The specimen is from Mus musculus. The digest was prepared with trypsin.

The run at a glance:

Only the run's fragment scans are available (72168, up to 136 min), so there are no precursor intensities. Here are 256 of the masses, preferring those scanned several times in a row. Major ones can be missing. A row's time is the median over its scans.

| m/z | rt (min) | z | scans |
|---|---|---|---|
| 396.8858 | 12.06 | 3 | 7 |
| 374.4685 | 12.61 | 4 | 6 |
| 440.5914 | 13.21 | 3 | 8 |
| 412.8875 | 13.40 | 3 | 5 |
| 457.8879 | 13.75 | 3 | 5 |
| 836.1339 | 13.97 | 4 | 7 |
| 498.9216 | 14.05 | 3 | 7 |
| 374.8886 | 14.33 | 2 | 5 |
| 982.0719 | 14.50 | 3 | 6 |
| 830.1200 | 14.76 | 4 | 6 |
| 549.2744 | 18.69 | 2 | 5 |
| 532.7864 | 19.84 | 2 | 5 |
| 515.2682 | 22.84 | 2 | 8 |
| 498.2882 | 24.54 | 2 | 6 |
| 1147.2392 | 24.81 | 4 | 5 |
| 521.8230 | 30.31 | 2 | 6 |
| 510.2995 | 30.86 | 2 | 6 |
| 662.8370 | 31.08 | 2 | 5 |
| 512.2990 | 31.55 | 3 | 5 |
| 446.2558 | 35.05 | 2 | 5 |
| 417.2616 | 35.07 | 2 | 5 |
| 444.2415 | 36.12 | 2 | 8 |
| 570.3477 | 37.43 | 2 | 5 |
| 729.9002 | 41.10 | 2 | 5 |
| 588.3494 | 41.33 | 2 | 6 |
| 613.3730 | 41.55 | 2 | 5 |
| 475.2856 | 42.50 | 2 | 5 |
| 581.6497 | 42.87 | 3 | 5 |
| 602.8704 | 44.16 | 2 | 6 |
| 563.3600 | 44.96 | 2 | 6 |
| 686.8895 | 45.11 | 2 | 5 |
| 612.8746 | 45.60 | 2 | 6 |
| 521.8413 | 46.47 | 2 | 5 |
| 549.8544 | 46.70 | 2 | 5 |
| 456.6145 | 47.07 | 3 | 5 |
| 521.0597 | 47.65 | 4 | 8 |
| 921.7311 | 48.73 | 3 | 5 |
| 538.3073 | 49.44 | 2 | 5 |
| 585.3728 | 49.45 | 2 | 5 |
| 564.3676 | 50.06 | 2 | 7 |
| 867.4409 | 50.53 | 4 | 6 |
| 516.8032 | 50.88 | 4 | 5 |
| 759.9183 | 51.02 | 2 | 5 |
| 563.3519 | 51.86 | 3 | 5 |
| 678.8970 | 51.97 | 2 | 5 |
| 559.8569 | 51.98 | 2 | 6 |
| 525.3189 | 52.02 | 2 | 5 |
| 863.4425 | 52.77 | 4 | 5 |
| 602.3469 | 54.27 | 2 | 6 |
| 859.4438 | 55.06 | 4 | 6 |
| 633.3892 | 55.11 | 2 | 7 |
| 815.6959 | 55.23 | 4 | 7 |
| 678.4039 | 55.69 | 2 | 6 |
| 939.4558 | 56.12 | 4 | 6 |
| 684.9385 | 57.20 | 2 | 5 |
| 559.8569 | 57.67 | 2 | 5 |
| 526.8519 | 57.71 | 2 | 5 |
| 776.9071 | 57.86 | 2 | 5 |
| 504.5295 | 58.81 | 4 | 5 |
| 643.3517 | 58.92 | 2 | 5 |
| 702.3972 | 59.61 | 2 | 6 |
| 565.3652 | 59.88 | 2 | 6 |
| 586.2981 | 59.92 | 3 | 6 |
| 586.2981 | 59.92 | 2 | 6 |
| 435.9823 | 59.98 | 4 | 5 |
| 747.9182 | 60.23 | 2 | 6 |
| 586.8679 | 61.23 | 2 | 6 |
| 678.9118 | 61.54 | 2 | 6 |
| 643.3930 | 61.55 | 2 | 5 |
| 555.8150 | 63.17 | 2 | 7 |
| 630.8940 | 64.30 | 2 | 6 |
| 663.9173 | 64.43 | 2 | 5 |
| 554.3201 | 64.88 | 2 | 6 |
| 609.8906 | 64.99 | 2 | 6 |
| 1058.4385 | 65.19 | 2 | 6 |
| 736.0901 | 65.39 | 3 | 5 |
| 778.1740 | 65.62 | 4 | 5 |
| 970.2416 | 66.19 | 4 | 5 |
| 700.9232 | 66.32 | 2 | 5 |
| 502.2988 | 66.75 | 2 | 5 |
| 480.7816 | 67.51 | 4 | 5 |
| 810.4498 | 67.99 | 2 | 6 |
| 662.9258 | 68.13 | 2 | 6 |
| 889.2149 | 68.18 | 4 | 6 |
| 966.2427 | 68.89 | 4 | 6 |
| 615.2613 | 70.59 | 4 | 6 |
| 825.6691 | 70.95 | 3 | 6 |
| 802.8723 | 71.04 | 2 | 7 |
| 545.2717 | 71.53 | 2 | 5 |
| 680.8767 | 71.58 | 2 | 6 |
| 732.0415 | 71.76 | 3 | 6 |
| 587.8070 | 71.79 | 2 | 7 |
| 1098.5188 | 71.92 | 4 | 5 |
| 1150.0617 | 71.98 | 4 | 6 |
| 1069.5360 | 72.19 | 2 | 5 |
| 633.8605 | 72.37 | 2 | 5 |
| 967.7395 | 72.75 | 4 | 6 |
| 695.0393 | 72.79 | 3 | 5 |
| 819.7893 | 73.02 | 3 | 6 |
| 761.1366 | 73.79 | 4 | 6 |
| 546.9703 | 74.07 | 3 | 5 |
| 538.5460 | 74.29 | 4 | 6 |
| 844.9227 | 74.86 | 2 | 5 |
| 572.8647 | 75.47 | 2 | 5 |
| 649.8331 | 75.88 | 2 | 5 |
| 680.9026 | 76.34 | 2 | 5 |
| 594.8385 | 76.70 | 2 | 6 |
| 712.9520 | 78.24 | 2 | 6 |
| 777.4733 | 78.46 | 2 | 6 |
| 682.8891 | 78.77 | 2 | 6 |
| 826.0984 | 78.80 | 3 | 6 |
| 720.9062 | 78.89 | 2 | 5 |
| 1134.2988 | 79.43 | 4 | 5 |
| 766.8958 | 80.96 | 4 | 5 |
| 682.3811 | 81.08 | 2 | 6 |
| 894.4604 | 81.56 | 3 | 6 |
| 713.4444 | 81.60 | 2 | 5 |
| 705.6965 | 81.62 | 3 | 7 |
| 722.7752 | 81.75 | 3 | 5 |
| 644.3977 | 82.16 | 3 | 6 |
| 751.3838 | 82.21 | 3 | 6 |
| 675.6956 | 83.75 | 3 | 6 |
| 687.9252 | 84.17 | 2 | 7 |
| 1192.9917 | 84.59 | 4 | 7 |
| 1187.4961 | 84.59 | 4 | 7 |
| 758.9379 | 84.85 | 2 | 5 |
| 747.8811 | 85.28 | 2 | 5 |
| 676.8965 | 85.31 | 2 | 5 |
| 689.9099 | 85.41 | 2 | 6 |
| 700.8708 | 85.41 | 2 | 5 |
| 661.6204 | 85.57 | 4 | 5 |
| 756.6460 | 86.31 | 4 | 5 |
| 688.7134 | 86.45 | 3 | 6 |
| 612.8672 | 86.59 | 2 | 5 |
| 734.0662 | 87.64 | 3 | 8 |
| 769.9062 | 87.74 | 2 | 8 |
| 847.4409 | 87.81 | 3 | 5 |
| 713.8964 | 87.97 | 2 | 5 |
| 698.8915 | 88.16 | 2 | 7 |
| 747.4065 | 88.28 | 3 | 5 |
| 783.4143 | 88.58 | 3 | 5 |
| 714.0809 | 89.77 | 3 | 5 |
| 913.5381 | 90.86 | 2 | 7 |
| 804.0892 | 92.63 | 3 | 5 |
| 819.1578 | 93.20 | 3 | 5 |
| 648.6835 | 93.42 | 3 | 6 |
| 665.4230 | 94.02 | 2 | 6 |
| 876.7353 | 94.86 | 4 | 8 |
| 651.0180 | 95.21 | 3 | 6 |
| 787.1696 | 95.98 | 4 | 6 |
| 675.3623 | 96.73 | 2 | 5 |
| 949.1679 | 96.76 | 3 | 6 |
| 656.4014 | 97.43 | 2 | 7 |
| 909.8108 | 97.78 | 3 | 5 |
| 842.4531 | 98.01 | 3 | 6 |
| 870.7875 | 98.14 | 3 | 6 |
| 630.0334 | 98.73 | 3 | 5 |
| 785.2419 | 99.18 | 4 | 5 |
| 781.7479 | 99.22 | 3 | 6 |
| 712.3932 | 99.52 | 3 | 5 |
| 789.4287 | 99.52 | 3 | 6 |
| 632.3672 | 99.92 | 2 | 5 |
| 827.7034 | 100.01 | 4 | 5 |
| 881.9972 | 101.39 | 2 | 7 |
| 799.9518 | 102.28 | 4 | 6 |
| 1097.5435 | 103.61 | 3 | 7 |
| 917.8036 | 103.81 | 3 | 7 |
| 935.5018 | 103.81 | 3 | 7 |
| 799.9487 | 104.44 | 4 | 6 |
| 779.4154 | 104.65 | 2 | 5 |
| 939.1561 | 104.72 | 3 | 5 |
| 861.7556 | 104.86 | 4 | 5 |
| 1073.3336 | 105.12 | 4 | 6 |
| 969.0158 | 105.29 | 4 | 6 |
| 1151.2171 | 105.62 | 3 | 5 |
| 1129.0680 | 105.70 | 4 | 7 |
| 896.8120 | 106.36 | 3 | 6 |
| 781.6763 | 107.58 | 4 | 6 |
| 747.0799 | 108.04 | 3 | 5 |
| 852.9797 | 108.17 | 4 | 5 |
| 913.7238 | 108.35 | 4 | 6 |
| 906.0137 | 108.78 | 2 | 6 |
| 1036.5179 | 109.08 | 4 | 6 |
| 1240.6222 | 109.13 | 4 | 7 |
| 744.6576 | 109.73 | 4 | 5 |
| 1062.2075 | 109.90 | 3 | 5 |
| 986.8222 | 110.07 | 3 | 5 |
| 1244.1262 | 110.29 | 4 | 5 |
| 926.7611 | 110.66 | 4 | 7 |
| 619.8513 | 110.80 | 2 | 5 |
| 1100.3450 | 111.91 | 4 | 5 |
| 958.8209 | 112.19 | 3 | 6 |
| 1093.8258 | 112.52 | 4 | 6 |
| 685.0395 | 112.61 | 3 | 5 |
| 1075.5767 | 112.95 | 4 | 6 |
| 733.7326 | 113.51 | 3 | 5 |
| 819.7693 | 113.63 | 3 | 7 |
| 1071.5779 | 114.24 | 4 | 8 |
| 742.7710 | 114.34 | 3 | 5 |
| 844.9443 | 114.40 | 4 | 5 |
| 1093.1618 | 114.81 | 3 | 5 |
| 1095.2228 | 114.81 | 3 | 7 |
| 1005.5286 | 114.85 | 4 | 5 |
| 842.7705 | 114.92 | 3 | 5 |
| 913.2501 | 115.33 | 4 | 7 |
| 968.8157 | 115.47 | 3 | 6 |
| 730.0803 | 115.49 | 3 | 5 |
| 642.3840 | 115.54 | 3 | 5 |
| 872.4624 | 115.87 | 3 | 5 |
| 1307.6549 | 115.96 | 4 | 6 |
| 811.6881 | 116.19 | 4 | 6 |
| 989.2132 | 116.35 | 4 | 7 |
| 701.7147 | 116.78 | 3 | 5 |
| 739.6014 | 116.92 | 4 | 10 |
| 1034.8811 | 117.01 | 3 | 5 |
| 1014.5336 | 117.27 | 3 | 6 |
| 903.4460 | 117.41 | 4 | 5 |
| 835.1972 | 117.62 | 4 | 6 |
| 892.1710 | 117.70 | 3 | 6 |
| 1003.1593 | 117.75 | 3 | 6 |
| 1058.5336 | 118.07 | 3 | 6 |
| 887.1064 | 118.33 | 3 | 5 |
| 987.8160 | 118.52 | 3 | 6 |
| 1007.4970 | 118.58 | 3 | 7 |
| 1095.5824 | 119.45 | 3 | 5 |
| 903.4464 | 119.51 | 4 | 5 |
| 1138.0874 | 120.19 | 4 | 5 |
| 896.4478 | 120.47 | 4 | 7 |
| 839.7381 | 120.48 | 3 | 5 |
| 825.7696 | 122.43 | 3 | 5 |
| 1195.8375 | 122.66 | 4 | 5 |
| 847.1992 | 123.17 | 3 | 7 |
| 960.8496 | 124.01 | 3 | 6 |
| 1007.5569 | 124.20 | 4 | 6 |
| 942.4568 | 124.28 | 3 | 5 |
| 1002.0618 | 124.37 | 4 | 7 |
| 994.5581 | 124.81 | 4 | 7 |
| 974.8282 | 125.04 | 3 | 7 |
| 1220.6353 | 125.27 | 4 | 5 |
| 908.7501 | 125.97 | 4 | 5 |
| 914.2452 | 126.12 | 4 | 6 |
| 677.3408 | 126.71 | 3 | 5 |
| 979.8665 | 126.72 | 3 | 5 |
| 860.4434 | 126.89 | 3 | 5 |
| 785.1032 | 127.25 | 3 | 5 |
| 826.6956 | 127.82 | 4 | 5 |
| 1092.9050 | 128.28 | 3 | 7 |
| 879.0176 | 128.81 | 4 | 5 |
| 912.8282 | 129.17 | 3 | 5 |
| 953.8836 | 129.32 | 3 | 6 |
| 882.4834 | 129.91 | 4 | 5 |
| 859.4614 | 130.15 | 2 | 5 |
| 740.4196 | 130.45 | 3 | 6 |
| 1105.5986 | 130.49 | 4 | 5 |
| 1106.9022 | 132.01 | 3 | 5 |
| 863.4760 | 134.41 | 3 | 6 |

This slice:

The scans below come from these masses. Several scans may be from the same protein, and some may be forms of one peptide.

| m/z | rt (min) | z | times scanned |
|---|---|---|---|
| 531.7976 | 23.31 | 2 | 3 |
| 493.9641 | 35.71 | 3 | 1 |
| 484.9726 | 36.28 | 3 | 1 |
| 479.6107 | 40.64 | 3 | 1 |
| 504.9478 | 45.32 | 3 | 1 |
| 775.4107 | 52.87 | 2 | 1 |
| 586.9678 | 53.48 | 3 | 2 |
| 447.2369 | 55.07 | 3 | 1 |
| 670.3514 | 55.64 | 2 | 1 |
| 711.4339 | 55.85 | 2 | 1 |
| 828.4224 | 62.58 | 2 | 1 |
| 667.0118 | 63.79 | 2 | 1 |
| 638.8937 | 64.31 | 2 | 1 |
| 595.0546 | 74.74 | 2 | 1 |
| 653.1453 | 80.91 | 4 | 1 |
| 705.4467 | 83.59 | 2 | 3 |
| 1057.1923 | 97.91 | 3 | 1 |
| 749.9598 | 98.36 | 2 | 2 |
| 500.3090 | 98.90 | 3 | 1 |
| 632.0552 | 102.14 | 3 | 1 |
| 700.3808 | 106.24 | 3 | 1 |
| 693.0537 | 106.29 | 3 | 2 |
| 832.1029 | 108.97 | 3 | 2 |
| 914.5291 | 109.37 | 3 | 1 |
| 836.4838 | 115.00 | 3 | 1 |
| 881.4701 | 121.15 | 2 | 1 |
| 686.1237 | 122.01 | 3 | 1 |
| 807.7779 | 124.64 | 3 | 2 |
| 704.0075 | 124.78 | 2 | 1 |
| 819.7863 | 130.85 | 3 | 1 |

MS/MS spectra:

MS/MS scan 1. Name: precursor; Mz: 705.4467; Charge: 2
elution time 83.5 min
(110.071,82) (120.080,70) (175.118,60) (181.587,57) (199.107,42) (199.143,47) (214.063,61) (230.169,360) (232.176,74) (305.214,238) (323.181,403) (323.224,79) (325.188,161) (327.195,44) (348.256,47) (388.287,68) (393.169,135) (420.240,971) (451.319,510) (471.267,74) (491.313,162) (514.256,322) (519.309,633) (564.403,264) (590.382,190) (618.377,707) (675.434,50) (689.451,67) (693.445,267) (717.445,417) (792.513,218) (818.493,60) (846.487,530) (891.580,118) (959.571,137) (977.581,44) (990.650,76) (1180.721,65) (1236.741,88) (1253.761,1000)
What it could be: {"(tmtpro)-DVVVELK(tmtpro)": 0.99}
From: U6 snRNA-associated Sm-like protein LSm2 (Lsm2, O35900)
Peak annotations: 451.319 y1 +K(tmtpro), 564.403 y2 +L, 693.445 y3 +E, 792.513 y4 +V, 891.580 y5 +V, 990.650 y6 +V, 420.240 b1 +(tmtpro)-D, 519.309 b2 +V, 618.377 b3 +V, 717.445 b4 +V, 846.487 b5 +E, 959.571 b6 +L, 675.434 y3-18, 491.313 a2, 590.382 a3, 689.451 a4, 818.493 a5, 199.143 int. VV, 305.214 whole tag

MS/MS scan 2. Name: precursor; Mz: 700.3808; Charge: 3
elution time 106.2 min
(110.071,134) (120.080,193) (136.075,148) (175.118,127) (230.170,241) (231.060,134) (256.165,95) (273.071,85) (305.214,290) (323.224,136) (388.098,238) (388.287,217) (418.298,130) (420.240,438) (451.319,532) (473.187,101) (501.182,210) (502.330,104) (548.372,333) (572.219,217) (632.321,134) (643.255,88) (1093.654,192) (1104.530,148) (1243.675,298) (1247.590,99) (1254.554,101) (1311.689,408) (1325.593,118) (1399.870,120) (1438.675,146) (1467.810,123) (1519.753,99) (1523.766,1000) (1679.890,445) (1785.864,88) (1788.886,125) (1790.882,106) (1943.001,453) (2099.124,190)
What it could be: {"(tmtpro)-DPDSWTPEALIPK(tmtpro) and a sodium ion in place of a proton (+21.982 Da), position not fixed by the fragments": 0.90}
From: Prolyl 3-hydroxylase 3 (P3h3, Q8CG70)
Peak annotations: 451.319 y1 +K(tmtpro), 548.372 y2 +P, 1093.654 y7, 1467.810 y10 +SWT, 1679.890 y12 +PD, 420.240 b1 +(tmtpro)-D, 632.321 b3 +PD, 1254.554 b8, 1325.593 b9 +A, 1438.675 b10 +L, 2099.124 precursor, 305.214 whole tag

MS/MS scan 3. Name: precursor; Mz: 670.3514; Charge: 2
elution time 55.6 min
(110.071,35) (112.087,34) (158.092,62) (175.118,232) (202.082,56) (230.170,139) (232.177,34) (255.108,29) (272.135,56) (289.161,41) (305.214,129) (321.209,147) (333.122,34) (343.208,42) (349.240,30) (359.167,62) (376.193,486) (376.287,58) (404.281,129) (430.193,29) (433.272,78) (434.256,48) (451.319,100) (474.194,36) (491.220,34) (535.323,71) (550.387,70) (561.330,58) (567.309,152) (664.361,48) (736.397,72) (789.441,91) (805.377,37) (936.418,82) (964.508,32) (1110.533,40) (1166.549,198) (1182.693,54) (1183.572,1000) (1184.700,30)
What it could be: {"(tmtpro)-VMSNLDSNR": 0.99}
From: Protein S100-A4 (S100a4, P07091)
Peak annotations: 175.118 y1 +R, 289.161 y2 +N, 376.193 y3 +S, 491.220 y4 +D, 805.377 y7 +SNL, 936.418 y8 +M, 404.281 b1 +(tmtpro)-V, 535.323 b2 +M, 736.397 b4 +SN, 964.508 b6 +LD, 158.092 y1-17, 272.135 y2-17, 359.167 y3-17, 474.194 y4-17, 376.287 a1, 333.122 int. MSN, 430.193 int. SNLD, 112.087 Imm-R-17, 305.214 whole tag

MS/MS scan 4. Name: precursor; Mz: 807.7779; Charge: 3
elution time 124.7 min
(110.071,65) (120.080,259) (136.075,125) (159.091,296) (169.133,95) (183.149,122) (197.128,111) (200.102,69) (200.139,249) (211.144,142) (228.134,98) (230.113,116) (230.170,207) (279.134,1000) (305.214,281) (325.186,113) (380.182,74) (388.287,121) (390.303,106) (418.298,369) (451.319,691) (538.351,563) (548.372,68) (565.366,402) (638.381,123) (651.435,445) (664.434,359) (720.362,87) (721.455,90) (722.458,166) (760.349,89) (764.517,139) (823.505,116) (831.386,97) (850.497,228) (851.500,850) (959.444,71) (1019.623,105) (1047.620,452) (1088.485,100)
What it could be: {"NLPLFSEGEAQELTQILSK(tmtpro)": 0.90}
From: Synaptosomal-associated protein 47 (Snap47, Q8R570)
Peak annotations: 451.319 y1 +K(tmtpro), 538.351 y2 +S, 651.435 y3 +L, 764.517 y4 +I, 228.134 b2 +NL, 325.186 b3 +P, 200.139 a2, 120.080 Imm-F, 305.214 whole tag

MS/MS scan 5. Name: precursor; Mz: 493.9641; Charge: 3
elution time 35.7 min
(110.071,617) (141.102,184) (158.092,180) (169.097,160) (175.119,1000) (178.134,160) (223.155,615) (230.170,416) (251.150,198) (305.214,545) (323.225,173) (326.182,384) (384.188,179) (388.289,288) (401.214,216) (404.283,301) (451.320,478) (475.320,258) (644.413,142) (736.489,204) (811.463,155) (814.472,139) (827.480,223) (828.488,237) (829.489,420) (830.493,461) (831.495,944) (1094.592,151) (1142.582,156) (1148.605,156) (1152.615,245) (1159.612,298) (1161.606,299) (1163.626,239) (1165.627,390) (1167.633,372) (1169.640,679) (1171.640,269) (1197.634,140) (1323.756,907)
What it could be: {"(tmtpro)-VNEK(tmtpro)PER": 0.90}
From: Tyrosine-protein kinase Mer (Mertk, Q60805)
Peak annotations: 175.119 y1 +R, 401.214 y3 +PE, 404.283 b1 +(tmtpro)-V, 158.092 y1-17, 384.188 y3-17, 305.214 whole tag

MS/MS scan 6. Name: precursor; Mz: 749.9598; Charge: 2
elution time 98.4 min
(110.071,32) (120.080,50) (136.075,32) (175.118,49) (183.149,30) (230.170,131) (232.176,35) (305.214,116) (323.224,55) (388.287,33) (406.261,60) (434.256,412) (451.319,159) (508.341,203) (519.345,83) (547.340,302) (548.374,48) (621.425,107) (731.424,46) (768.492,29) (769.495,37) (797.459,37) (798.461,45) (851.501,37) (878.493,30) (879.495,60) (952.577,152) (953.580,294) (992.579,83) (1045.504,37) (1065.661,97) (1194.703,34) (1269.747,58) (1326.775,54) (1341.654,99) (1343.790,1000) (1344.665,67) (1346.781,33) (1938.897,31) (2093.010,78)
What it could be: {"(tmtpro)-ELPSFLGK(tmtpro)": 0.99}
From: Protein S100-A4 (S100a4, P07091)
Peak annotations: 451.319 y1 +K(tmtpro), 508.341 y2 +G, 621.425 y3 +L, 768.492 y4 +F, 952.577 y6 +PS, 1065.661 y7 +L, 434.256 b1 +(tmtpro)-E, 547.340 b2 +L, 731.424 b4 +PS, 878.493 b5 +F, 406.261 a1, 519.345 a2, 120.080 Imm-F, 305.214 whole tag

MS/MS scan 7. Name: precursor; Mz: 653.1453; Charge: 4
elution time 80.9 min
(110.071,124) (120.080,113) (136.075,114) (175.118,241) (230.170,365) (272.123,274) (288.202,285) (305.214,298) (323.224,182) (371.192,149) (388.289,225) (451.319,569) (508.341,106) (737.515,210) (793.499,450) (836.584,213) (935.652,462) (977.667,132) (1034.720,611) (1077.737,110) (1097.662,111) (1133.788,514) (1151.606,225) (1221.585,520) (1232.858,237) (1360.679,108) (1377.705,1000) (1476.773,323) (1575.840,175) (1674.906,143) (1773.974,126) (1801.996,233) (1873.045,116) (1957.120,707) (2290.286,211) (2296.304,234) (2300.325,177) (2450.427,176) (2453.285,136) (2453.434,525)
What it could be: {"(tmtpro)-K(tmtpro)VVVVVPNEEDWK(tmtpro)R": 0.99}
From: Heterogeneous nuclear ribonucleoprotein U-like protein 2 (Hnrnpul2, Q00PI9)
Peak annotations: 175.118 y1 +R, 793.499 y3 +WK(tmtpro), 1377.705 y8, 1476.773 y9 +V, 1575.840 y10 +V, 1674.906 y11 +V, 1773.974 y12 +V, 1873.045 y13 +V, 737.515 b1 +(tmtpro)-K(tmtpro), 836.584 b2 +V, 935.652 b3 +V, 1034.720 b4 +V, 1133.788 b5 +V, 1232.858 b6 +V, 1360.679 y8-17, 305.214 whole tag

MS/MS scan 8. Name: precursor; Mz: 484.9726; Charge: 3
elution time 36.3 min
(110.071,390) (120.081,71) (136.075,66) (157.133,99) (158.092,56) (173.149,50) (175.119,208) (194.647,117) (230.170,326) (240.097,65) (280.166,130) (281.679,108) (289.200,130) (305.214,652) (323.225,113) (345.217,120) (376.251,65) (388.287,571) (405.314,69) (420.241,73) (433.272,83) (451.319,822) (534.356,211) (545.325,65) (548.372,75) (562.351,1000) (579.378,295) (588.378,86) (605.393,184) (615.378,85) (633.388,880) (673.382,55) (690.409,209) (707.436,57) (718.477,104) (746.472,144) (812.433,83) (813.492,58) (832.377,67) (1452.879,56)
What it could be: {"K(tmtpro)EALQQK(tmtpro)": 0.80}
From: U6 snRNA-associated Sm-like protein LSm2 (Lsm2, O35900), if the peptide is right
Peak annotations: 451.319 y1 +K(tmtpro), 579.378 y2 +Q, 707.436 y3 +Q, 562.351 b2 +K(tmtpro)E, 281.679 b2^2+, 633.388 b3 +A, 746.472 b4 +L, 690.409 y3-17, 545.325 b2-17, 615.378 b3-18, 405.314 a1, 534.356 a2, 605.393 a3, 718.477 a4, 305.214 whole tag

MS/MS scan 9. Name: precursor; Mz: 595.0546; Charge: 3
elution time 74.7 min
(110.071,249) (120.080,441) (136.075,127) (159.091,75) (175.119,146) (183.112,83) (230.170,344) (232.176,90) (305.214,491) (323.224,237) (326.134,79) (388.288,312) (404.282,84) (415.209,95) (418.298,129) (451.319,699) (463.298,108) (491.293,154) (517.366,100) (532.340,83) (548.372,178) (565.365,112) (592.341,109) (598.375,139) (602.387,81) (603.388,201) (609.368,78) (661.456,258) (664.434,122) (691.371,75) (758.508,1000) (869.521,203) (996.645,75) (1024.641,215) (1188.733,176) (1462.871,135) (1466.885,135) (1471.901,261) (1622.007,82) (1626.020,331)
What it could be: {"(tmtpro)-WTK(tmtpro)PPIK(tmtpro) at M+1": 0.98}
From: Tyrosine-protein kinase Mer (Mertk, Q60805)
Peak annotations: 451.319 y1 +K(tmtpro), 661.456 y3 +PI, 758.508 y4 +P, 491.293 b1 +(tmtpro)-W, 592.341 b2 +T, 1024.641 b3 +K(tmtpro), 463.298 a1, 996.645 a3, 159.091 Imm-W, 305.214 whole tag

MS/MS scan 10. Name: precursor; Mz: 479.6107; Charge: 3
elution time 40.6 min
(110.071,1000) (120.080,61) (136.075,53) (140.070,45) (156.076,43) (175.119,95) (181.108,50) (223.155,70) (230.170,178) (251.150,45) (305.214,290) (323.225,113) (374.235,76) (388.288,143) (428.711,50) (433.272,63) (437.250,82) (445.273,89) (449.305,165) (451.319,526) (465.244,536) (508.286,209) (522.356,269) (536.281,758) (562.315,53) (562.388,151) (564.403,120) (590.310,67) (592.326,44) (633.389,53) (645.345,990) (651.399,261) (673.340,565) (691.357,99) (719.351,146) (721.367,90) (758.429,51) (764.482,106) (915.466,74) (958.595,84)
What it could be: {"(tmtpro)-C(cam)AHIEAK(tmtpro)": 0.99}
From: Nucleosome assembly protein 1-like 4 (Nap1l4, Q78ZA7)
Peak annotations: 451.319 y1 +K(tmtpro), 522.356 y2 +A, 651.399 y3 +E, 764.482 y4 +I, 465.244 b1 +(tmtpro)-C(cam), 536.281 b2 +A, 673.340 b3 +H, 915.466 b5 +IE, 633.389 y3-18, 374.235 y4-17^2+, 437.250 a1, 508.286 a2, 645.345 a3, 223.155 int. HI-28, 251.150 int. HI, 110.071 Imm-H, 305.214 whole tag

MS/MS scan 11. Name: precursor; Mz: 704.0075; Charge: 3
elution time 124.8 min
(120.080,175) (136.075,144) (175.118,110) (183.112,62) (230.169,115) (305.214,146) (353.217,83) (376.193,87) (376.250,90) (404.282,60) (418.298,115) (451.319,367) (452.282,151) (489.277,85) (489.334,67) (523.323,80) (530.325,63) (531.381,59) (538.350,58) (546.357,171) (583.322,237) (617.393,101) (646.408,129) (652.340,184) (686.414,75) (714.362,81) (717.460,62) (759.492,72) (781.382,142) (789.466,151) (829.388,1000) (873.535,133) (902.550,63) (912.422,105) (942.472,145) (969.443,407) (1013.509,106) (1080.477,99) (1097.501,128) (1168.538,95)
What it could be: {"(tmtpro)-FMMDIAQGMEYLSNR": 0.99}
From: Tyrosine-protein kinase Mer (Mertk, Q60805)
Peak annotations: 175.118 y1 +R, 376.193 y3 +SN, 489.277 y4 +L, 652.340 y5 +Y, 781.382 y6 +E, 912.422 y7 +M, 969.443 y8 +G, 1097.501 y9 +Q, 1168.538 y10 +A, 452.282 b1 +(tmtpro)-F, 583.322 b2 +M, 714.362 b3 +M, 829.388 b4 +D, 942.472 b5 +I, 1013.509 b6 +A, 1080.477 y9-17, 120.080 Imm-F, 136.075 Imm-Y, 305.214 whole tag

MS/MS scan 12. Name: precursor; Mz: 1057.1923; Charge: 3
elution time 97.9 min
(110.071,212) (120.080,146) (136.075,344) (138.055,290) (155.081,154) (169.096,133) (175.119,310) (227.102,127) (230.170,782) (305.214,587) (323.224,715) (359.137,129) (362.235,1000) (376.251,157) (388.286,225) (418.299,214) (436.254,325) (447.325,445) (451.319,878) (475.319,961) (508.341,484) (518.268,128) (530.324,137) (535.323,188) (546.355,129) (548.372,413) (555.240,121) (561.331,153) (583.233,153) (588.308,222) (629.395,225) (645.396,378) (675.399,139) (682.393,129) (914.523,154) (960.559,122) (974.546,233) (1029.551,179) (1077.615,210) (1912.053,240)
What it could be: {"(tmtpro)-LQEALDAEM(ox)LEDEAGVGGAGPGGAC(cam)K(tmtpro)": 0.60}
From: Heterogeneous nuclear ribonucleoprotein U-like protein 2 (Hnrnpul2, Q00PI9), if the peptide is right
Peak annotations: 451.319 y1 +K(tmtpro), 682.393 y3 +AC(cam), 418.299 b1 +(tmtpro)-L, 546.355 b2 +Q, 675.399 b3 +E, 974.546 b6 +ALD, 305.214 whole tag

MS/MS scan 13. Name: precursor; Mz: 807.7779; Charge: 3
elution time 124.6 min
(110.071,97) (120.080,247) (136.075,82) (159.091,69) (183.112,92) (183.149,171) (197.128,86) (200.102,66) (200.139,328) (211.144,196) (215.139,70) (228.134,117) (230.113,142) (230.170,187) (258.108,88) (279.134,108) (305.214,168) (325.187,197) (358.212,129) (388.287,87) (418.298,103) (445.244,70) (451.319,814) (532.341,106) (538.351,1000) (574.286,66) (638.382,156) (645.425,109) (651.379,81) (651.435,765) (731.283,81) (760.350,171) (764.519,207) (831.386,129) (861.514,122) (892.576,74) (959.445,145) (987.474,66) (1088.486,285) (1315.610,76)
The same precursor as scan 4 and at about the same time. Recurring here: scan 4's b2, b3, y1, y2, y3 and y4.
What it could be: {"NLPLFSEGEAQELTQILSK(tmtpro)": 0.99}
From: Synaptosomal-associated protein 47 (Snap47, Q8R570)
Peak annotations: 451.319 y1 +K(tmtpro), 538.351 y2 +S, 651.435 y3 +L, 764.519 y4 +I, 892.576 y5 +Q, 228.134 b2 +NL, 325.187 b3 +P, 987.474 b9, 1315.610 b12 +AQE, 200.139 a2, 183.149 int. LP-28, 197.128 int. LT-18, 200.102 int. AQ, 211.144 int. LP, 215.139 int. LT, 230.113 int. TQ, 258.108 int. QE, 358.212 int. PLF, 445.244 int. PLFS, 574.286 int. PLFSE, 120.080 Imm-F, 305.214 whole tag

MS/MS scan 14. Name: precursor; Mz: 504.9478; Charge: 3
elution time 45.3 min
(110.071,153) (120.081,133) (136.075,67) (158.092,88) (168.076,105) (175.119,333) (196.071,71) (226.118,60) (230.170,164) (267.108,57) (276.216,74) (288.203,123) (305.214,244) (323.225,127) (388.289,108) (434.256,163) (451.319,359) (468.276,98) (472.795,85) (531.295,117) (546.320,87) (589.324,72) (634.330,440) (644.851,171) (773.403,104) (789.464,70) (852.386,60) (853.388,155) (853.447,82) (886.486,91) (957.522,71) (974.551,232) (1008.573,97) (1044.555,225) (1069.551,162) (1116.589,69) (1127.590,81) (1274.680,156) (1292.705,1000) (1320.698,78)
What it could be: {"(tmtpro)-M(ox)SAIRPQSFR": 0.90}
From: Prolyl 3-hydroxylase 3 (P3h3, Q8CG70)
Peak annotations: 175.119 y1 +R, 634.330 y5, 974.551 y8 +AIR, 531.295 y9^2+ +S, 158.092 y1-17, 773.403 y6-17, 886.486 y7-17, 957.522 y8-17, 1044.555 y9-17, 546.320 b3-64, 1320.698 b9-18, 120.081 Imm-F, 305.214 whole tag

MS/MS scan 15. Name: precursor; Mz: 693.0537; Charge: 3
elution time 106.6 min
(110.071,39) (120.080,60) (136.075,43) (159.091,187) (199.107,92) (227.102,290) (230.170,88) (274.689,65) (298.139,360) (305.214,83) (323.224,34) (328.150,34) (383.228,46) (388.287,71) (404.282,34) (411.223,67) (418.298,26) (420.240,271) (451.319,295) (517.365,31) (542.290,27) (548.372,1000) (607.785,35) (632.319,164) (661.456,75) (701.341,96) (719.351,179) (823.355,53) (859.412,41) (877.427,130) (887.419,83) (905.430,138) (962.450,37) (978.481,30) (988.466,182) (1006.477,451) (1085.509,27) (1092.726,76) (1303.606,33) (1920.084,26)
Against scan 2, this peptide measures about 21.98 Da lighter. The peaks in common include scan 2's b1, b3, y1 and y2. Moved by the same mass: that scan's b9 to 1303.606.
What it could be: {"(tmtpro)-DPDSWTPEALIPK(tmtpro)": 0.99}
From: Prolyl 3-hydroxylase 3 (P3h3, Q8CG70)
Peak annotations: 451.319 y1 +K(tmtpro), 548.372 y2 +P, 274.689 y2^2+, 661.456 y3 +I, 420.240 b1 +(tmtpro)-D, 632.319 b3 +PD, 719.351 b4 +S, 905.430 b5 +W, 1006.477 b6 +T, 1303.606 b9 +PEA, 701.341 b4-18, 887.419 b5-18, 988.466 b6-18, 1085.509 b7-18, 978.481 a6, 199.107 int. TP, 227.102 int. PE, 298.139 int. PEA, 328.150 int. TPE, 411.223 int. PEAL, 159.091 Imm-W, 305.214 whole tag

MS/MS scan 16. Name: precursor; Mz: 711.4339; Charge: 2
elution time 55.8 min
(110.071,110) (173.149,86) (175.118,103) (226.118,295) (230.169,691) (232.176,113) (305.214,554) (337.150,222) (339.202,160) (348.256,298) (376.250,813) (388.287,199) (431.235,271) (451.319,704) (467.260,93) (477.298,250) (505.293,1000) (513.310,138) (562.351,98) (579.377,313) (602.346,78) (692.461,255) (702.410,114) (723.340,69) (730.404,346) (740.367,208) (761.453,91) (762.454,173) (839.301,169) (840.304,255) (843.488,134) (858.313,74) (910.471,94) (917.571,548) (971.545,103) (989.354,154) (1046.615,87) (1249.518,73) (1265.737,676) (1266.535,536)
What it could be: {"(tmtpro)-AEPQLQK(tmtpro)": 0.99}
From: Beta-hexosaminidase subunit beta (Hexb, P20060)
Peak annotations: 451.319 y1 +K(tmtpro), 579.377 y2 +Q, 692.461 y3 +L, 917.571 y5 +PQ, 1046.615 y6 +E, 376.250 b1 +(tmtpro)-A, 505.293 b2 +E, 602.346 b3 +P, 730.404 b4 +Q, 843.488 b5 +L, 971.545 b6 +Q, 562.351 y2-17, 348.256 a1, 477.298 a2, 702.410 a4, 226.118 int. PQ, 339.202 int. PQL, 467.260 int. PQLQ, 305.214 whole tag

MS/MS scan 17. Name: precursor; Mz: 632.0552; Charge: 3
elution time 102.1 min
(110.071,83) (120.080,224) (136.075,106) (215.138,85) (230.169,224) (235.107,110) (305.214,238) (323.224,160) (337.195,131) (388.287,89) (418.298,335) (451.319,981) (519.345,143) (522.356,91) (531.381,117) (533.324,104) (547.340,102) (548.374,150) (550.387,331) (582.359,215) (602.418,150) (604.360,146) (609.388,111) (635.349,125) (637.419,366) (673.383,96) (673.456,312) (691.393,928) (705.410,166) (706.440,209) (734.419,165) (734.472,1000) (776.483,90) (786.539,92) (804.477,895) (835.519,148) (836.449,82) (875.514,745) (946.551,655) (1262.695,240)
What it could be: {"(tmtpro)-LESGLAALTPSVK(tmtpro)": 0.98}
From: Rho guanine nucleotide exchange factor 40 (Arhgef40, Q3UPH7)
Peak annotations: 451.319 y1 +K(tmtpro), 550.387 y2 +V, 637.419 y3 +S, 734.472 y4 +P, 835.519 y5 +T, 418.298 b1 +(tmtpro)-L, 547.340 b2 +E, 691.393 b4 +SG, 804.477 b5 +L, 875.514 b6 +A, 946.551 b7 +A, 673.383 b4-18, 519.345 a2, 776.483 a5, 215.138 int. LT, 305.214 whole tag

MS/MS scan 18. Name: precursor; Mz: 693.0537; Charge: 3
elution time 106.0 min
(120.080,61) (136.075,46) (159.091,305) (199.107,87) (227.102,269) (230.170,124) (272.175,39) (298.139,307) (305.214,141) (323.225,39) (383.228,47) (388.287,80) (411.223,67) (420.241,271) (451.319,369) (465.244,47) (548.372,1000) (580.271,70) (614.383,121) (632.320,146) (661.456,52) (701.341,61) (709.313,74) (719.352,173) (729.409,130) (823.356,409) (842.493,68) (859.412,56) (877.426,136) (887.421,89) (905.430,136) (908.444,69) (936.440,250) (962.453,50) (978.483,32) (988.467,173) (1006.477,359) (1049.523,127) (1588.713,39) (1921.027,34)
The same precursor as scan 15. Recurring here: that scan's b1, b3, b4, b5, b6, y1, y2 and y3.
What it could be: {"(tmtpro)-DPDSWTPEALIPK(tmtpro)": 0.99}
From: Prolyl 3-hydroxylase 3 (P3h3, Q8CG70)
Peak annotations: 451.319 y1 +K(tmtpro), 548.372 y2 +P, 661.456 y3 +I, 420.241 b1 +(tmtpro)-D, 632.320 b3 +PD, 719.352 b4 +S, 905.430 b5 +W, 1006.477 b6 +T, 701.341 b4-18, 887.421 b5-18, 988.467 b6-18, 978.483 a6, 199.107 int. TP, 227.102 int. PE, 298.139 int. PEA, 411.223 int. PEAL, 159.091 Imm-W, 305.214 whole tag

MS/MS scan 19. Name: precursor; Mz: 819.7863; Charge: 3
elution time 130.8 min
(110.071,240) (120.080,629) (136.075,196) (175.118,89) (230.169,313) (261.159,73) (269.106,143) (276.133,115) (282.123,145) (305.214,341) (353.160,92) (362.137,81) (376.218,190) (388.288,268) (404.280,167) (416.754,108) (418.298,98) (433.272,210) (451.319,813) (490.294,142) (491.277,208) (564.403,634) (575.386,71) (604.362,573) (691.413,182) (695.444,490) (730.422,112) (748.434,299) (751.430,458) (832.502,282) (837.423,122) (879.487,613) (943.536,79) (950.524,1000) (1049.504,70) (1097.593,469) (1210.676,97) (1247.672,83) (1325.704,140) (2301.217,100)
What it could be: {"(tmtpro)-GELFQAFIDTAQHMLK(tmtpro)": 0.99}
From: Gamma-tubulin complex component 4 (Tubgcp4, Q9D4F8)
Peak annotations: 451.319 y1 +K(tmtpro), 564.403 y2 +L, 695.444 y3 +M, 832.502 y4 +H, 416.754 y4^2+, 1247.672 y8, 491.277 b2 +(tmtpro)-GE, 604.362 b3 +L, 751.430 b4 +F, 879.487 b5 +Q, 950.524 b6 +A, 1097.593 b7 +F, 1210.676 b8 +I, 1325.704 b9 +D, 943.536 y5-17, 261.159 int. LF, 269.106 int. HM, 276.133 int. FQ, 110.071 Imm-H, 120.080 Imm-F, 305.214 whole tag

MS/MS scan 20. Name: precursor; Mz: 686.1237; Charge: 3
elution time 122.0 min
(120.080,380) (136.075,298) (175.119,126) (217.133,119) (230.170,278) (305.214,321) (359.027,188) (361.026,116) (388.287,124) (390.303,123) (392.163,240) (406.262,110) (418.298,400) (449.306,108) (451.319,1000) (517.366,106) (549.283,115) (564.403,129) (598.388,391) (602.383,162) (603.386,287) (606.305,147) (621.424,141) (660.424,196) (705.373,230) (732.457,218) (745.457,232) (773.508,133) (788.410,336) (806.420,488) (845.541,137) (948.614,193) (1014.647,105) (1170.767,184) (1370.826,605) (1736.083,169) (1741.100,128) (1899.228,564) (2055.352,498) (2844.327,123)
What it could be: {"(tmtpro)-ILEIISSLK(tmtpro)K(tmtpro)": 0.98}
From: Beta-hexosaminidase subunit beta (Hexb, P20060)
Peak annotations: 451.319 y1 +K(tmtpro), 1170.767 y5, 418.298 b1 +(tmtpro)-I, 660.424 b3 +LE, 773.508 b4 +I, 390.303 a1, 305.214 whole tag

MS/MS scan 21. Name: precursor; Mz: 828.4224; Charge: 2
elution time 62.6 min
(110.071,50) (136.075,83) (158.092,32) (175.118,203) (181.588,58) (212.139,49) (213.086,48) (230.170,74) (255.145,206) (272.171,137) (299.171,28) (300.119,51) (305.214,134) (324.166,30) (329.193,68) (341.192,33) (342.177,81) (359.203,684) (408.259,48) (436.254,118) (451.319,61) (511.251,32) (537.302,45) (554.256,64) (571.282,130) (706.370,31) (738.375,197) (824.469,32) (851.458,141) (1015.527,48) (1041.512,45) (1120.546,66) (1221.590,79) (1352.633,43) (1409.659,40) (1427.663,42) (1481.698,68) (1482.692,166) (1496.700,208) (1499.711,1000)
What it could be: {"(tmtpro)-MTGSGIYAPDSPR": 0.99}
From: Pantetheinase (Vnn1, Q9Z0K8)
Peak annotations: 175.118 y1 +R, 272.171 y2 +P, 359.203 y3 +S, 571.282 y5 +PD, 436.254 b1 +(tmtpro)-M, 537.302 b2 +T, 738.375 b5 +GSG, 851.458 b6 +I, 158.092 y1-17, 255.145 y2-17, 341.192 y3-18, 342.177 y3-17, 554.256 y5-17, 408.259 a1, 213.086 int. PD, 300.119 int. PDS, 136.075 Imm-Y, 305.214 whole tag

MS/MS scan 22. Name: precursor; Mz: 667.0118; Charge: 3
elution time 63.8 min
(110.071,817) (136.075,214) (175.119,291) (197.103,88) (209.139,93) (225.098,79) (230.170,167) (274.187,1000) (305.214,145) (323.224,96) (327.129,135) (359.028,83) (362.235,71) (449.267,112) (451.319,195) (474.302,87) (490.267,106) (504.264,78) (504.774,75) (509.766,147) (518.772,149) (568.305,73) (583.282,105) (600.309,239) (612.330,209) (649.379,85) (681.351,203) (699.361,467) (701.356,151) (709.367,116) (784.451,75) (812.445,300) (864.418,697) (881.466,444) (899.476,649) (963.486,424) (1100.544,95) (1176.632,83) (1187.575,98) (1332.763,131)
What it could be: {"(tmtpro)-GSYSLSHVYTPNDVR": 0.99}
From: Beta-hexosaminidase subunit beta (Hexb, P20060)
Peak annotations: 175.119 y1 +R, 274.187 y2 +V, 600.309 y5 +PND, 701.356 y6 +T, 864.418 y7 +Y, 963.486 y8 +V, 1100.544 y9 +H, 1187.575 y10 +S, 362.235 b1 +(tmtpro)-G, 449.267 b2 +S, 612.330 b3 +Y, 699.361 b4 +S, 812.445 b5 +L, 899.476 b6 +S, 518.772 b7^2+ +H, 568.305 b8^2+ +V, 583.282 y5-17, 681.351 b4-18, 881.466 b6-18, 509.766 b7-18^2+, 784.451 a5, 197.103 int. SH-28, 225.098 int. SH, 327.129 int. PND, 110.071 Imm-H, 136.075 Imm-Y, 305.214 whole tag

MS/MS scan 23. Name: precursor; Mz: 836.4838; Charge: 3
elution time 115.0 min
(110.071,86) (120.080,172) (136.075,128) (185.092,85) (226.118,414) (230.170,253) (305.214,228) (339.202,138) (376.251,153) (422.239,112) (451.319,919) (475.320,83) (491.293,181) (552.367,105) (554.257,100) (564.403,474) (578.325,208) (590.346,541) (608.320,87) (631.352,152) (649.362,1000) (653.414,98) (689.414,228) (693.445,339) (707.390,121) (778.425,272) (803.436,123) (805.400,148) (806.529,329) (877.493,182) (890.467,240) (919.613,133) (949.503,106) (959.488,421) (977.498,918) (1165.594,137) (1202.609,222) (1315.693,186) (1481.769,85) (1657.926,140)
What it could be: {"(tmtpro)-WSAPGSSPQLTTAILEIK(tmtpro)": 0.99}
From: E3 ubiquitin-protein ligase UBR3 (Ubr3, Q5U430)
Peak annotations: 451.319 y1 +K(tmtpro), 564.403 y2 +I, 693.445 y3 +E, 806.529 y4 +L, 919.613 y5 +I, 653.414 y9^2+, 491.293 b1 +(tmtpro)-W, 578.325 b2 +S, 649.362 b3 +A, 803.436 b5 +PG, 890.467 b6 +S, 977.498 b7 +S, 1202.609 b9 +PQ, 1315.693 b10 +L, 631.352 b3-18, 959.488 b7-18, 949.503 a7, 185.092 int. SP, 226.118 int. PQ, 339.202 int. PQL, 554.257 int. PGSSPQ, 305.214 whole tag

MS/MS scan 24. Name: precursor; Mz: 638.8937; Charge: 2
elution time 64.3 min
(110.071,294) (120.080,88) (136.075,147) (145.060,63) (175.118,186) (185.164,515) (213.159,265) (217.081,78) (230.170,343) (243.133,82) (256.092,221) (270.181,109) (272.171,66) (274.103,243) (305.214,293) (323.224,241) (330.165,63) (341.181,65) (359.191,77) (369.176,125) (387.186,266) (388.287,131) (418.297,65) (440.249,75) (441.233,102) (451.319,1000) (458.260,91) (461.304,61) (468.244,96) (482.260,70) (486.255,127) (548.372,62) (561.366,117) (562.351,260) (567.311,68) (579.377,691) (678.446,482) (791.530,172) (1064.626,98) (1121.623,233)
What it could be: {"VIGSELVQK(tmtpro)": 0.99}
From: 26S proteasome regulatory subunit 7 (Psmc2, P46471)
Peak annotations: 451.319 y1 +K(tmtpro), 579.377 y2 +Q, 678.446 y3 +V, 791.530 y4 +L, 1064.626 y7 +GSE, 213.159 b2 +VI, 270.181 b3 +G, 486.255 b5 +SE, 561.366 y2-18, 562.351 y2-17, 468.244 b5-18, 185.164 a2, 458.260 a5, 145.060 int. GS, 217.081 int. SE, 243.133 int. EL, 256.092 int. GSE-18, 274.103 int. GSE, 330.165 int. SEL, 387.186 int. IGSE, 305.214 whole tag

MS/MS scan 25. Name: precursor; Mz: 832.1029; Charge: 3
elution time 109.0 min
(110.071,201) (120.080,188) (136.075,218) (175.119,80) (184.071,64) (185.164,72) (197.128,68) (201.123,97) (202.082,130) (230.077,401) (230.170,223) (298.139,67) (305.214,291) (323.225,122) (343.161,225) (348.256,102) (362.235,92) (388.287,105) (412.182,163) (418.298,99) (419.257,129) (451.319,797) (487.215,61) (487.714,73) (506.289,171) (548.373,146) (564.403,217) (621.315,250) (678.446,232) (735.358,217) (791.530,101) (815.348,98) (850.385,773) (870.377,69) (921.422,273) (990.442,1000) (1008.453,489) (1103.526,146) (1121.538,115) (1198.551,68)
What it could be: {"NDLSIC(cam)GTLHSVDQYLNIK(tmtpro)": 0.90}
From: U6 snRNA-associated Sm-like protein LSm2 (Lsm2, O35900)
Peak annotations: 451.319 y1 +K(tmtpro), 564.403 y2 +I, 678.446 y3 +N, 791.530 y4 +L, 230.077 b2 +ND, 343.161 b3 +L, 1198.551 b11, 412.182 b4-18, 202.082 a2, 110.071 Imm-H, 136.075 Imm-Y, 305.214 whole tag

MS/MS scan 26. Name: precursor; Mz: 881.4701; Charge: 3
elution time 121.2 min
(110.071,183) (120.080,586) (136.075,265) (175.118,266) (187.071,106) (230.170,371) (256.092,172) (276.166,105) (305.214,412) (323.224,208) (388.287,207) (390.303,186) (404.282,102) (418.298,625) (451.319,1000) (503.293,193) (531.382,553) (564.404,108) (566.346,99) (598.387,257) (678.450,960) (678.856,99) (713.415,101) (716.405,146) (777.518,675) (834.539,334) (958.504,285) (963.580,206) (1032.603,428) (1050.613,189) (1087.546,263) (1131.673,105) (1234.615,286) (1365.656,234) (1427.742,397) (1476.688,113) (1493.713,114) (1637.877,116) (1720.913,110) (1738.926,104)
What it could be: {"(tmtpro)-ILFVGESVQMFENQNVNLTR": 0.99}
From: Gamma-tubulin complex component 4 (Tubgcp4, Q9D4F8)
Peak annotations: 175.118 y1 +R, 276.166 y2 +T, 503.293 y4 +NL, 716.405 y6 +NV, 958.504 y8 +NQ, 1087.546 y9 +E, 1234.615 y10 +F, 1365.656 y11 +M, 1493.713 y12 +Q, 418.298 b1 +(tmtpro)-I, 531.382 b2 +L, 678.450 b3 +F, 777.518 b4 +V, 834.539 b5 +G, 963.580 b6 +E, 1050.613 b7 +S, 1476.688 y12-17, 1032.603 b7-18, 1131.673 b8-18, 390.303 a1, 187.071 int. GE, 120.080 Imm-F, 305.214 whole tag

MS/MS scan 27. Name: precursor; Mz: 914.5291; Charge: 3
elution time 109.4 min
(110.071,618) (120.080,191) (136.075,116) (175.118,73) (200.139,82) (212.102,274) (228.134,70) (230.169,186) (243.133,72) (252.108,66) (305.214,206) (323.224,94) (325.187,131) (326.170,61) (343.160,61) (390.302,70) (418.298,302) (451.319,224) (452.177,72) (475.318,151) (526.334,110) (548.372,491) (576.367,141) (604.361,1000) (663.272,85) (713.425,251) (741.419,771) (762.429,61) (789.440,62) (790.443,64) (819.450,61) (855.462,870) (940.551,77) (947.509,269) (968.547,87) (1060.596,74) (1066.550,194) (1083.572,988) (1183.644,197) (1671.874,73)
What it could be: {"(tmtpro)-ITNEGQILEQPLDPNLIPK(tmtpro) at M+1": 0.90}
From: Coiled-coil domain-containing protein 80 (Ccdc80, Q8R2G6)
Peak annotations: 451.319 y1 +K(tmtpro), 548.372 y2 +P, 741.419 y17^3+, 418.298 b1 +(tmtpro)-I, 762.429 b4 +TNE, 819.450 b5 +G, 947.509 b6 +Q, 1060.596 b7 +I, 390.302 a1, 305.214 whole tag

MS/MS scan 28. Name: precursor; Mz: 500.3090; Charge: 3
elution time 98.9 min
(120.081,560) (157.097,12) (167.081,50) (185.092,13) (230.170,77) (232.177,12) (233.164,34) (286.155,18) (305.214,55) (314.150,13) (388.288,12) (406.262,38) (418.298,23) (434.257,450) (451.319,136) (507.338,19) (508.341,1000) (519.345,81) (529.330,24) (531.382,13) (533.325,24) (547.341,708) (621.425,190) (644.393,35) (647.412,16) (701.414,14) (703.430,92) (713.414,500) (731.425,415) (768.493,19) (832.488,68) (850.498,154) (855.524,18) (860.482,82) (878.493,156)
The same neutral mass as scan 6, in a different charge state. The peaks in common include scan 6's b1, b2, b4, b5, y1, y2, y3 and y4.
What it could be: {"(tmtpro)-ELPSFLGK(tmtpro)": 0.99}
From: Protein S100-A4 (S100a4, P07091)
Peak annotations: 451.319 y1 +K(tmtpro), 508.341 y2 +G, 621.425 y3 +L, 768.493 y4 +F, 855.524 y5 +S, 434.257 b1 +(tmtpro)-E, 547.341 b2 +L, 644.393 b3 +P, 731.425 b4 +S, 878.493 b5 +F, 529.330 b2-18, 713.414 b4-18, 860.482 b5-18, 406.262 a1, 519.345 a2, 703.430 a4, 850.498 a5, 157.097 int. PS-28, 167.081 int. PS-18, 185.092 int. PS, 120.081 Imm-F, 305.214 whole tag

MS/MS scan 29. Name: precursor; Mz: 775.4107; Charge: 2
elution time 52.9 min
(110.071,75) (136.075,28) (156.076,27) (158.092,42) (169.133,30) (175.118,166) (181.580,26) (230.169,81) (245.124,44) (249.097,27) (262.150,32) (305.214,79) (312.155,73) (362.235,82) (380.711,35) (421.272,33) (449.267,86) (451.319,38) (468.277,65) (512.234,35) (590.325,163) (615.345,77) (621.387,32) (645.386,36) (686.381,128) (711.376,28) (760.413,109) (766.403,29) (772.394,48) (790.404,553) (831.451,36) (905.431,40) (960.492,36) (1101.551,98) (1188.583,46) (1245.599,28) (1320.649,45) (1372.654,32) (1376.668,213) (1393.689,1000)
What it could be: {"(tmtpro)-GSPVDAEASGLSR": 0.99}
From: Rho guanine nucleotide exchange factor 40 (Arhgef40, Q3UPH7)
Peak annotations: 175.118 y1 +R, 262.150 y2 +S, 590.325 y6, 790.404 y8 +AE, 905.431 y9 +D, 1101.551 y11 +PV, 1188.583 y12 +S, 362.235 b1 +(tmtpro)-G, 449.267 b2 +S, 645.386 b4 +PV, 760.413 b5 +D, 831.451 b6 +A, 960.492 b7 +E, 158.092 y1-17, 245.124 y2-17, 772.394 y8-18, 421.272 a2, 766.403 precursor-18^2+, 312.155 int. PVD, 512.234 int. PVDAE, 305.214 whole tag

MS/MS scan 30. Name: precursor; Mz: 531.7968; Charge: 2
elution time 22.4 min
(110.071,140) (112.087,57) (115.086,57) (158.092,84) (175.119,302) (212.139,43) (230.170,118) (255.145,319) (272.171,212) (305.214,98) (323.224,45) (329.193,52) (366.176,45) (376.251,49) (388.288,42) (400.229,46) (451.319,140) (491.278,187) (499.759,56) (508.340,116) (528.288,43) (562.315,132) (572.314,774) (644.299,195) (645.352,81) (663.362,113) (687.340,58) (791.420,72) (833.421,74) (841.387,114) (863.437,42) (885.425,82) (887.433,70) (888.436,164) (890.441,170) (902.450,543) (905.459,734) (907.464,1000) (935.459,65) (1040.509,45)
What it could be: {"(tmtpro)-ADATQPR": 0.99}
From: Gamma-tubulin complex component 4 (Tubgcp4, Q9D4F8)
Peak annotations: 175.119 y1 +R, 272.171 y2 +P, 400.229 y3 +Q, 572.314 y5 +AT, 687.340 y6 +D, 376.251 b1 +(tmtpro)-A, 491.278 b2 +D, 562.315 b3 +A, 663.362 b4 +T, 791.420 b5 +Q, 158.092 y1-17, 255.145 y2-17, 645.352 b4-18, 112.087 Imm-R-17, 305.214 whole tag

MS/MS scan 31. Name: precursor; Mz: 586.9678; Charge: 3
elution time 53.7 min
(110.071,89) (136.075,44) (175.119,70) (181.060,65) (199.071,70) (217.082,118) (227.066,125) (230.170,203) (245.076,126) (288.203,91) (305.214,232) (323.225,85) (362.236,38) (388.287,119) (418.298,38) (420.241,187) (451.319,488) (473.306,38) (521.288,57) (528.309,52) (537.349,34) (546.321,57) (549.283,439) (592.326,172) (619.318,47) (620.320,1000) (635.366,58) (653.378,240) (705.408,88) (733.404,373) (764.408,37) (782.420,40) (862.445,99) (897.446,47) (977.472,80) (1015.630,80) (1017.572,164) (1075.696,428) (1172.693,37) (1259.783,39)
What it could be: {"(tmtpro)-DEALEDEDSK(tmtpro)": 0.99}
From: Eukaryotic translation initiation factor 2 subunit 2 (Eif2s2, Q99L45)
Peak annotations: 451.319 y1 +K(tmtpro), 653.378 y3 +DS, 782.420 y4 +E, 897.446 y5 +D, 420.241 b1 +(tmtpro)-D, 549.283 b2 +E, 620.320 b3 +A, 733.404 b4 +L, 862.445 b5 +E, 977.472 b6 +D, 635.366 y3-18, 764.408 y4-18, 521.288 a2, 592.326 a3, 705.408 a4, 217.082 int. ED-28, 227.066 int. ED-18, 245.076 int. ED, 305.214 whole tag

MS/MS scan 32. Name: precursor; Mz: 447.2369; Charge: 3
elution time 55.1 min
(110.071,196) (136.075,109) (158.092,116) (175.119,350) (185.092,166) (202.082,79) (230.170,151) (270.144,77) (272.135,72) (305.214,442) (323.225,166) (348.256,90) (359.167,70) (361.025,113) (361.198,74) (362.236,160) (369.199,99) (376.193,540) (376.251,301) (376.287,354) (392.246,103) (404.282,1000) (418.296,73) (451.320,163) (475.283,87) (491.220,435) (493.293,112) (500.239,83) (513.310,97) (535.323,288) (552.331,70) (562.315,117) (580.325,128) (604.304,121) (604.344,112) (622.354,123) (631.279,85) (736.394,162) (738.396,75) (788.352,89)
Same neutral mass as scan 3, at another charge. Recurring here: that scan's b1, b2, b4, y1, y3 and y4.
What it could be: {"(tmtpro)-VMSNLDSNR": 0.99}
From: Protein S100-A4 (S100a4, P07091)
Peak annotations: 175.119 y1 +R, 376.193 y3 +SN, 491.220 y4 +D, 604.304 y5 +L, 404.282 b1 +(tmtpro)-V, 535.323 b2 +M, 622.354 b3 +S, 736.394 b4 +N, 158.092 y1-17, 272.135 y2-17, 359.167 y3-17, 788.352 y7-17, 604.344 b3-18, 376.287 a1, 202.082 int. SN, 305.214 whole tag

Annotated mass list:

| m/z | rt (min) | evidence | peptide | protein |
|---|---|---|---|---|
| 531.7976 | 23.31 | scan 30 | (tmtpro)-ADATQPR | Tubgcp4 |
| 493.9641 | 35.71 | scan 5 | (tmtpro)-VNEK(tmtpro)PER | Mertk |
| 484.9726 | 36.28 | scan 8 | K(tmtpro)EALQQK(tmtpro) (uncertain) | Lsm2, if the peptide is right |
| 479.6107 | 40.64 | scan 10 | (tmtpro)-C(cam)AHIEAK(tmtpro) | Nap1l4 |
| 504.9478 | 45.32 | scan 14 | (tmtpro)-M(ox)SAIRPQSFR | P3h3 |
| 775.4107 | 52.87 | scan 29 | (tmtpro)-GSPVDAEASGLSR | Arhgef40 |
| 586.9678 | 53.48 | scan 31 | (tmtpro)-DEALEDEDSK(tmtpro) | Eif2s2 |
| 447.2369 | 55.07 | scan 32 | (tmtpro)-VMSNLDSNR | S100a4 |
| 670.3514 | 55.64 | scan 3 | (tmtpro)-VMSNLDSNR | S100a4 |
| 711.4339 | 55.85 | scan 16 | (tmtpro)-AEPQLQK(tmtpro) | Hexb |
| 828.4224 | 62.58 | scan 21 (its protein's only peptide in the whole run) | (tmtpro)-MTGSGIYAPDSPR | Vnn1 (rests on one peptide) |
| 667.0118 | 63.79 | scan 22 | (tmtpro)-GSYSLSHVYTPNDVR | Hexb |
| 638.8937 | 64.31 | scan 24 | VIGSELVQK(tmtpro) | Psmc2 |
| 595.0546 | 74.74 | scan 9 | (tmtpro)-WTK(tmtpro)PPIK(tmtpro) at M+1 | Mertk |
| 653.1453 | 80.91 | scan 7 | (tmtpro)-K(tmtpro)VVVVVPNEEDWK(tmtpro)R | Hnrnpul2 |
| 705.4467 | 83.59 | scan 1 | (tmtpro)-DVVVELK(tmtpro) | Lsm2 |
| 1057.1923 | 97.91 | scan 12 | (tmtpro)-LQEALDAEM(ox)LEDEAGVGGAGPGGAC(cam)K(tmtpro) (uncertain) | Hnrnpul2, if the peptide is right |
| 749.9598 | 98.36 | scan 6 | (tmtpro)-ELPSFLGK(tmtpro) | S100a4 |
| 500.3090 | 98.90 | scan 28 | (tmtpro)-ELPSFLGK(tmtpro) | S100a4 |
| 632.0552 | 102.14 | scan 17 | (tmtpro)-LESGLAALTPSVK(tmtpro) | Arhgef40 |
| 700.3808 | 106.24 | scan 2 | (tmtpro)-DPDSWTPEALIPK(tmtpro) and a sodium ion in place of a proton (+21.982 Da), position not fixed by the fragments | P3h3 |
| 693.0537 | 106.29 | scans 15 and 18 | (tmtpro)-DPDSWTPEALIPK(tmtpro) | P3h3 |
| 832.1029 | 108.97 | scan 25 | NDLSIC(cam)GTLHSVDQYLNIK(tmtpro) | Lsm2 |
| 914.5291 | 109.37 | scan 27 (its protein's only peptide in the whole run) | (tmtpro)-ITNEGQILEQPLDPNLIPK(tmtpro) at M+1 | Ccdc80 (rests on one peptide) |
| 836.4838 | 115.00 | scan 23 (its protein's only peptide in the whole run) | (tmtpro)-WSAPGSSPQLTTAILEIK(tmtpro) | Ubr3 (rests on one peptide) |
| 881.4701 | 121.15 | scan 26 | (tmtpro)-ILFVGESVQMFENQNVNLTR | Tubgcp4 |
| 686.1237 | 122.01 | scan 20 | (tmtpro)-ILEIISSLK(tmtpro)K(tmtpro) | Hexb |
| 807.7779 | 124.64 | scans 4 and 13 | NLPLFSEGEAQELTQILSK(tmtpro) | Snap47 |
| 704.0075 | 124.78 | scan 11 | (tmtpro)-FMMDIAQGMEYLSNR | Mertk |
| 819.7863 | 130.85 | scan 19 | (tmtpro)-GELFQAFIDTAQHMLK(tmtpro) | Tubgcp4 |

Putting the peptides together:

- Scans 1 and 25: 2 peptides of U6 snRNA-associated Sm-like protein LSm2 (Lsm2, O35900). These scans cover residues 14-39 of its 95 residues. Scan 8 may belong here too.
- Scans 2, 14, 15 and 18: 2 peptides of Prolyl 3-hydroxylase 3 (P3h3, Q8CG70). These scans cover residues 198-207 and 399-411 of its 732 residues.
- Scans 3, 6, 28 and 32: 2 peptides of Protein S100-A4 (S100a4, P07091). These scans cover residues 41-48 and 58-66 of its 101 residues.
- Scans 5, 9 and 11: 3 peptides of Tyrosine-protein kinase Mer (Mertk, Q60805). These scans cover residues 233-239, 400-406 and 698-712 of its 994 residues.
- Scans 16, 20 and 22: 3 peptides of Beta-hexosaminidase subunit beta (Hexb, P20060). These scans cover residues 99-105, 237-251 and 370-379 of its 536 residues.
- Scans 17 and 29: 2 peptides of Rho guanine nucleotide exchange factor 40 (Arhgef40, Q3UPH7). These scans cover residues 254-266 and 1177-1189 of its 1517 residues.
- Scans 19, 26 and 30: 3 peptides of Gamma-tubulin complex component 4 (Tubgcp4, Q9D4F8). These scans cover residues 276-295, 366-381 and 427-433 of its 667 residues.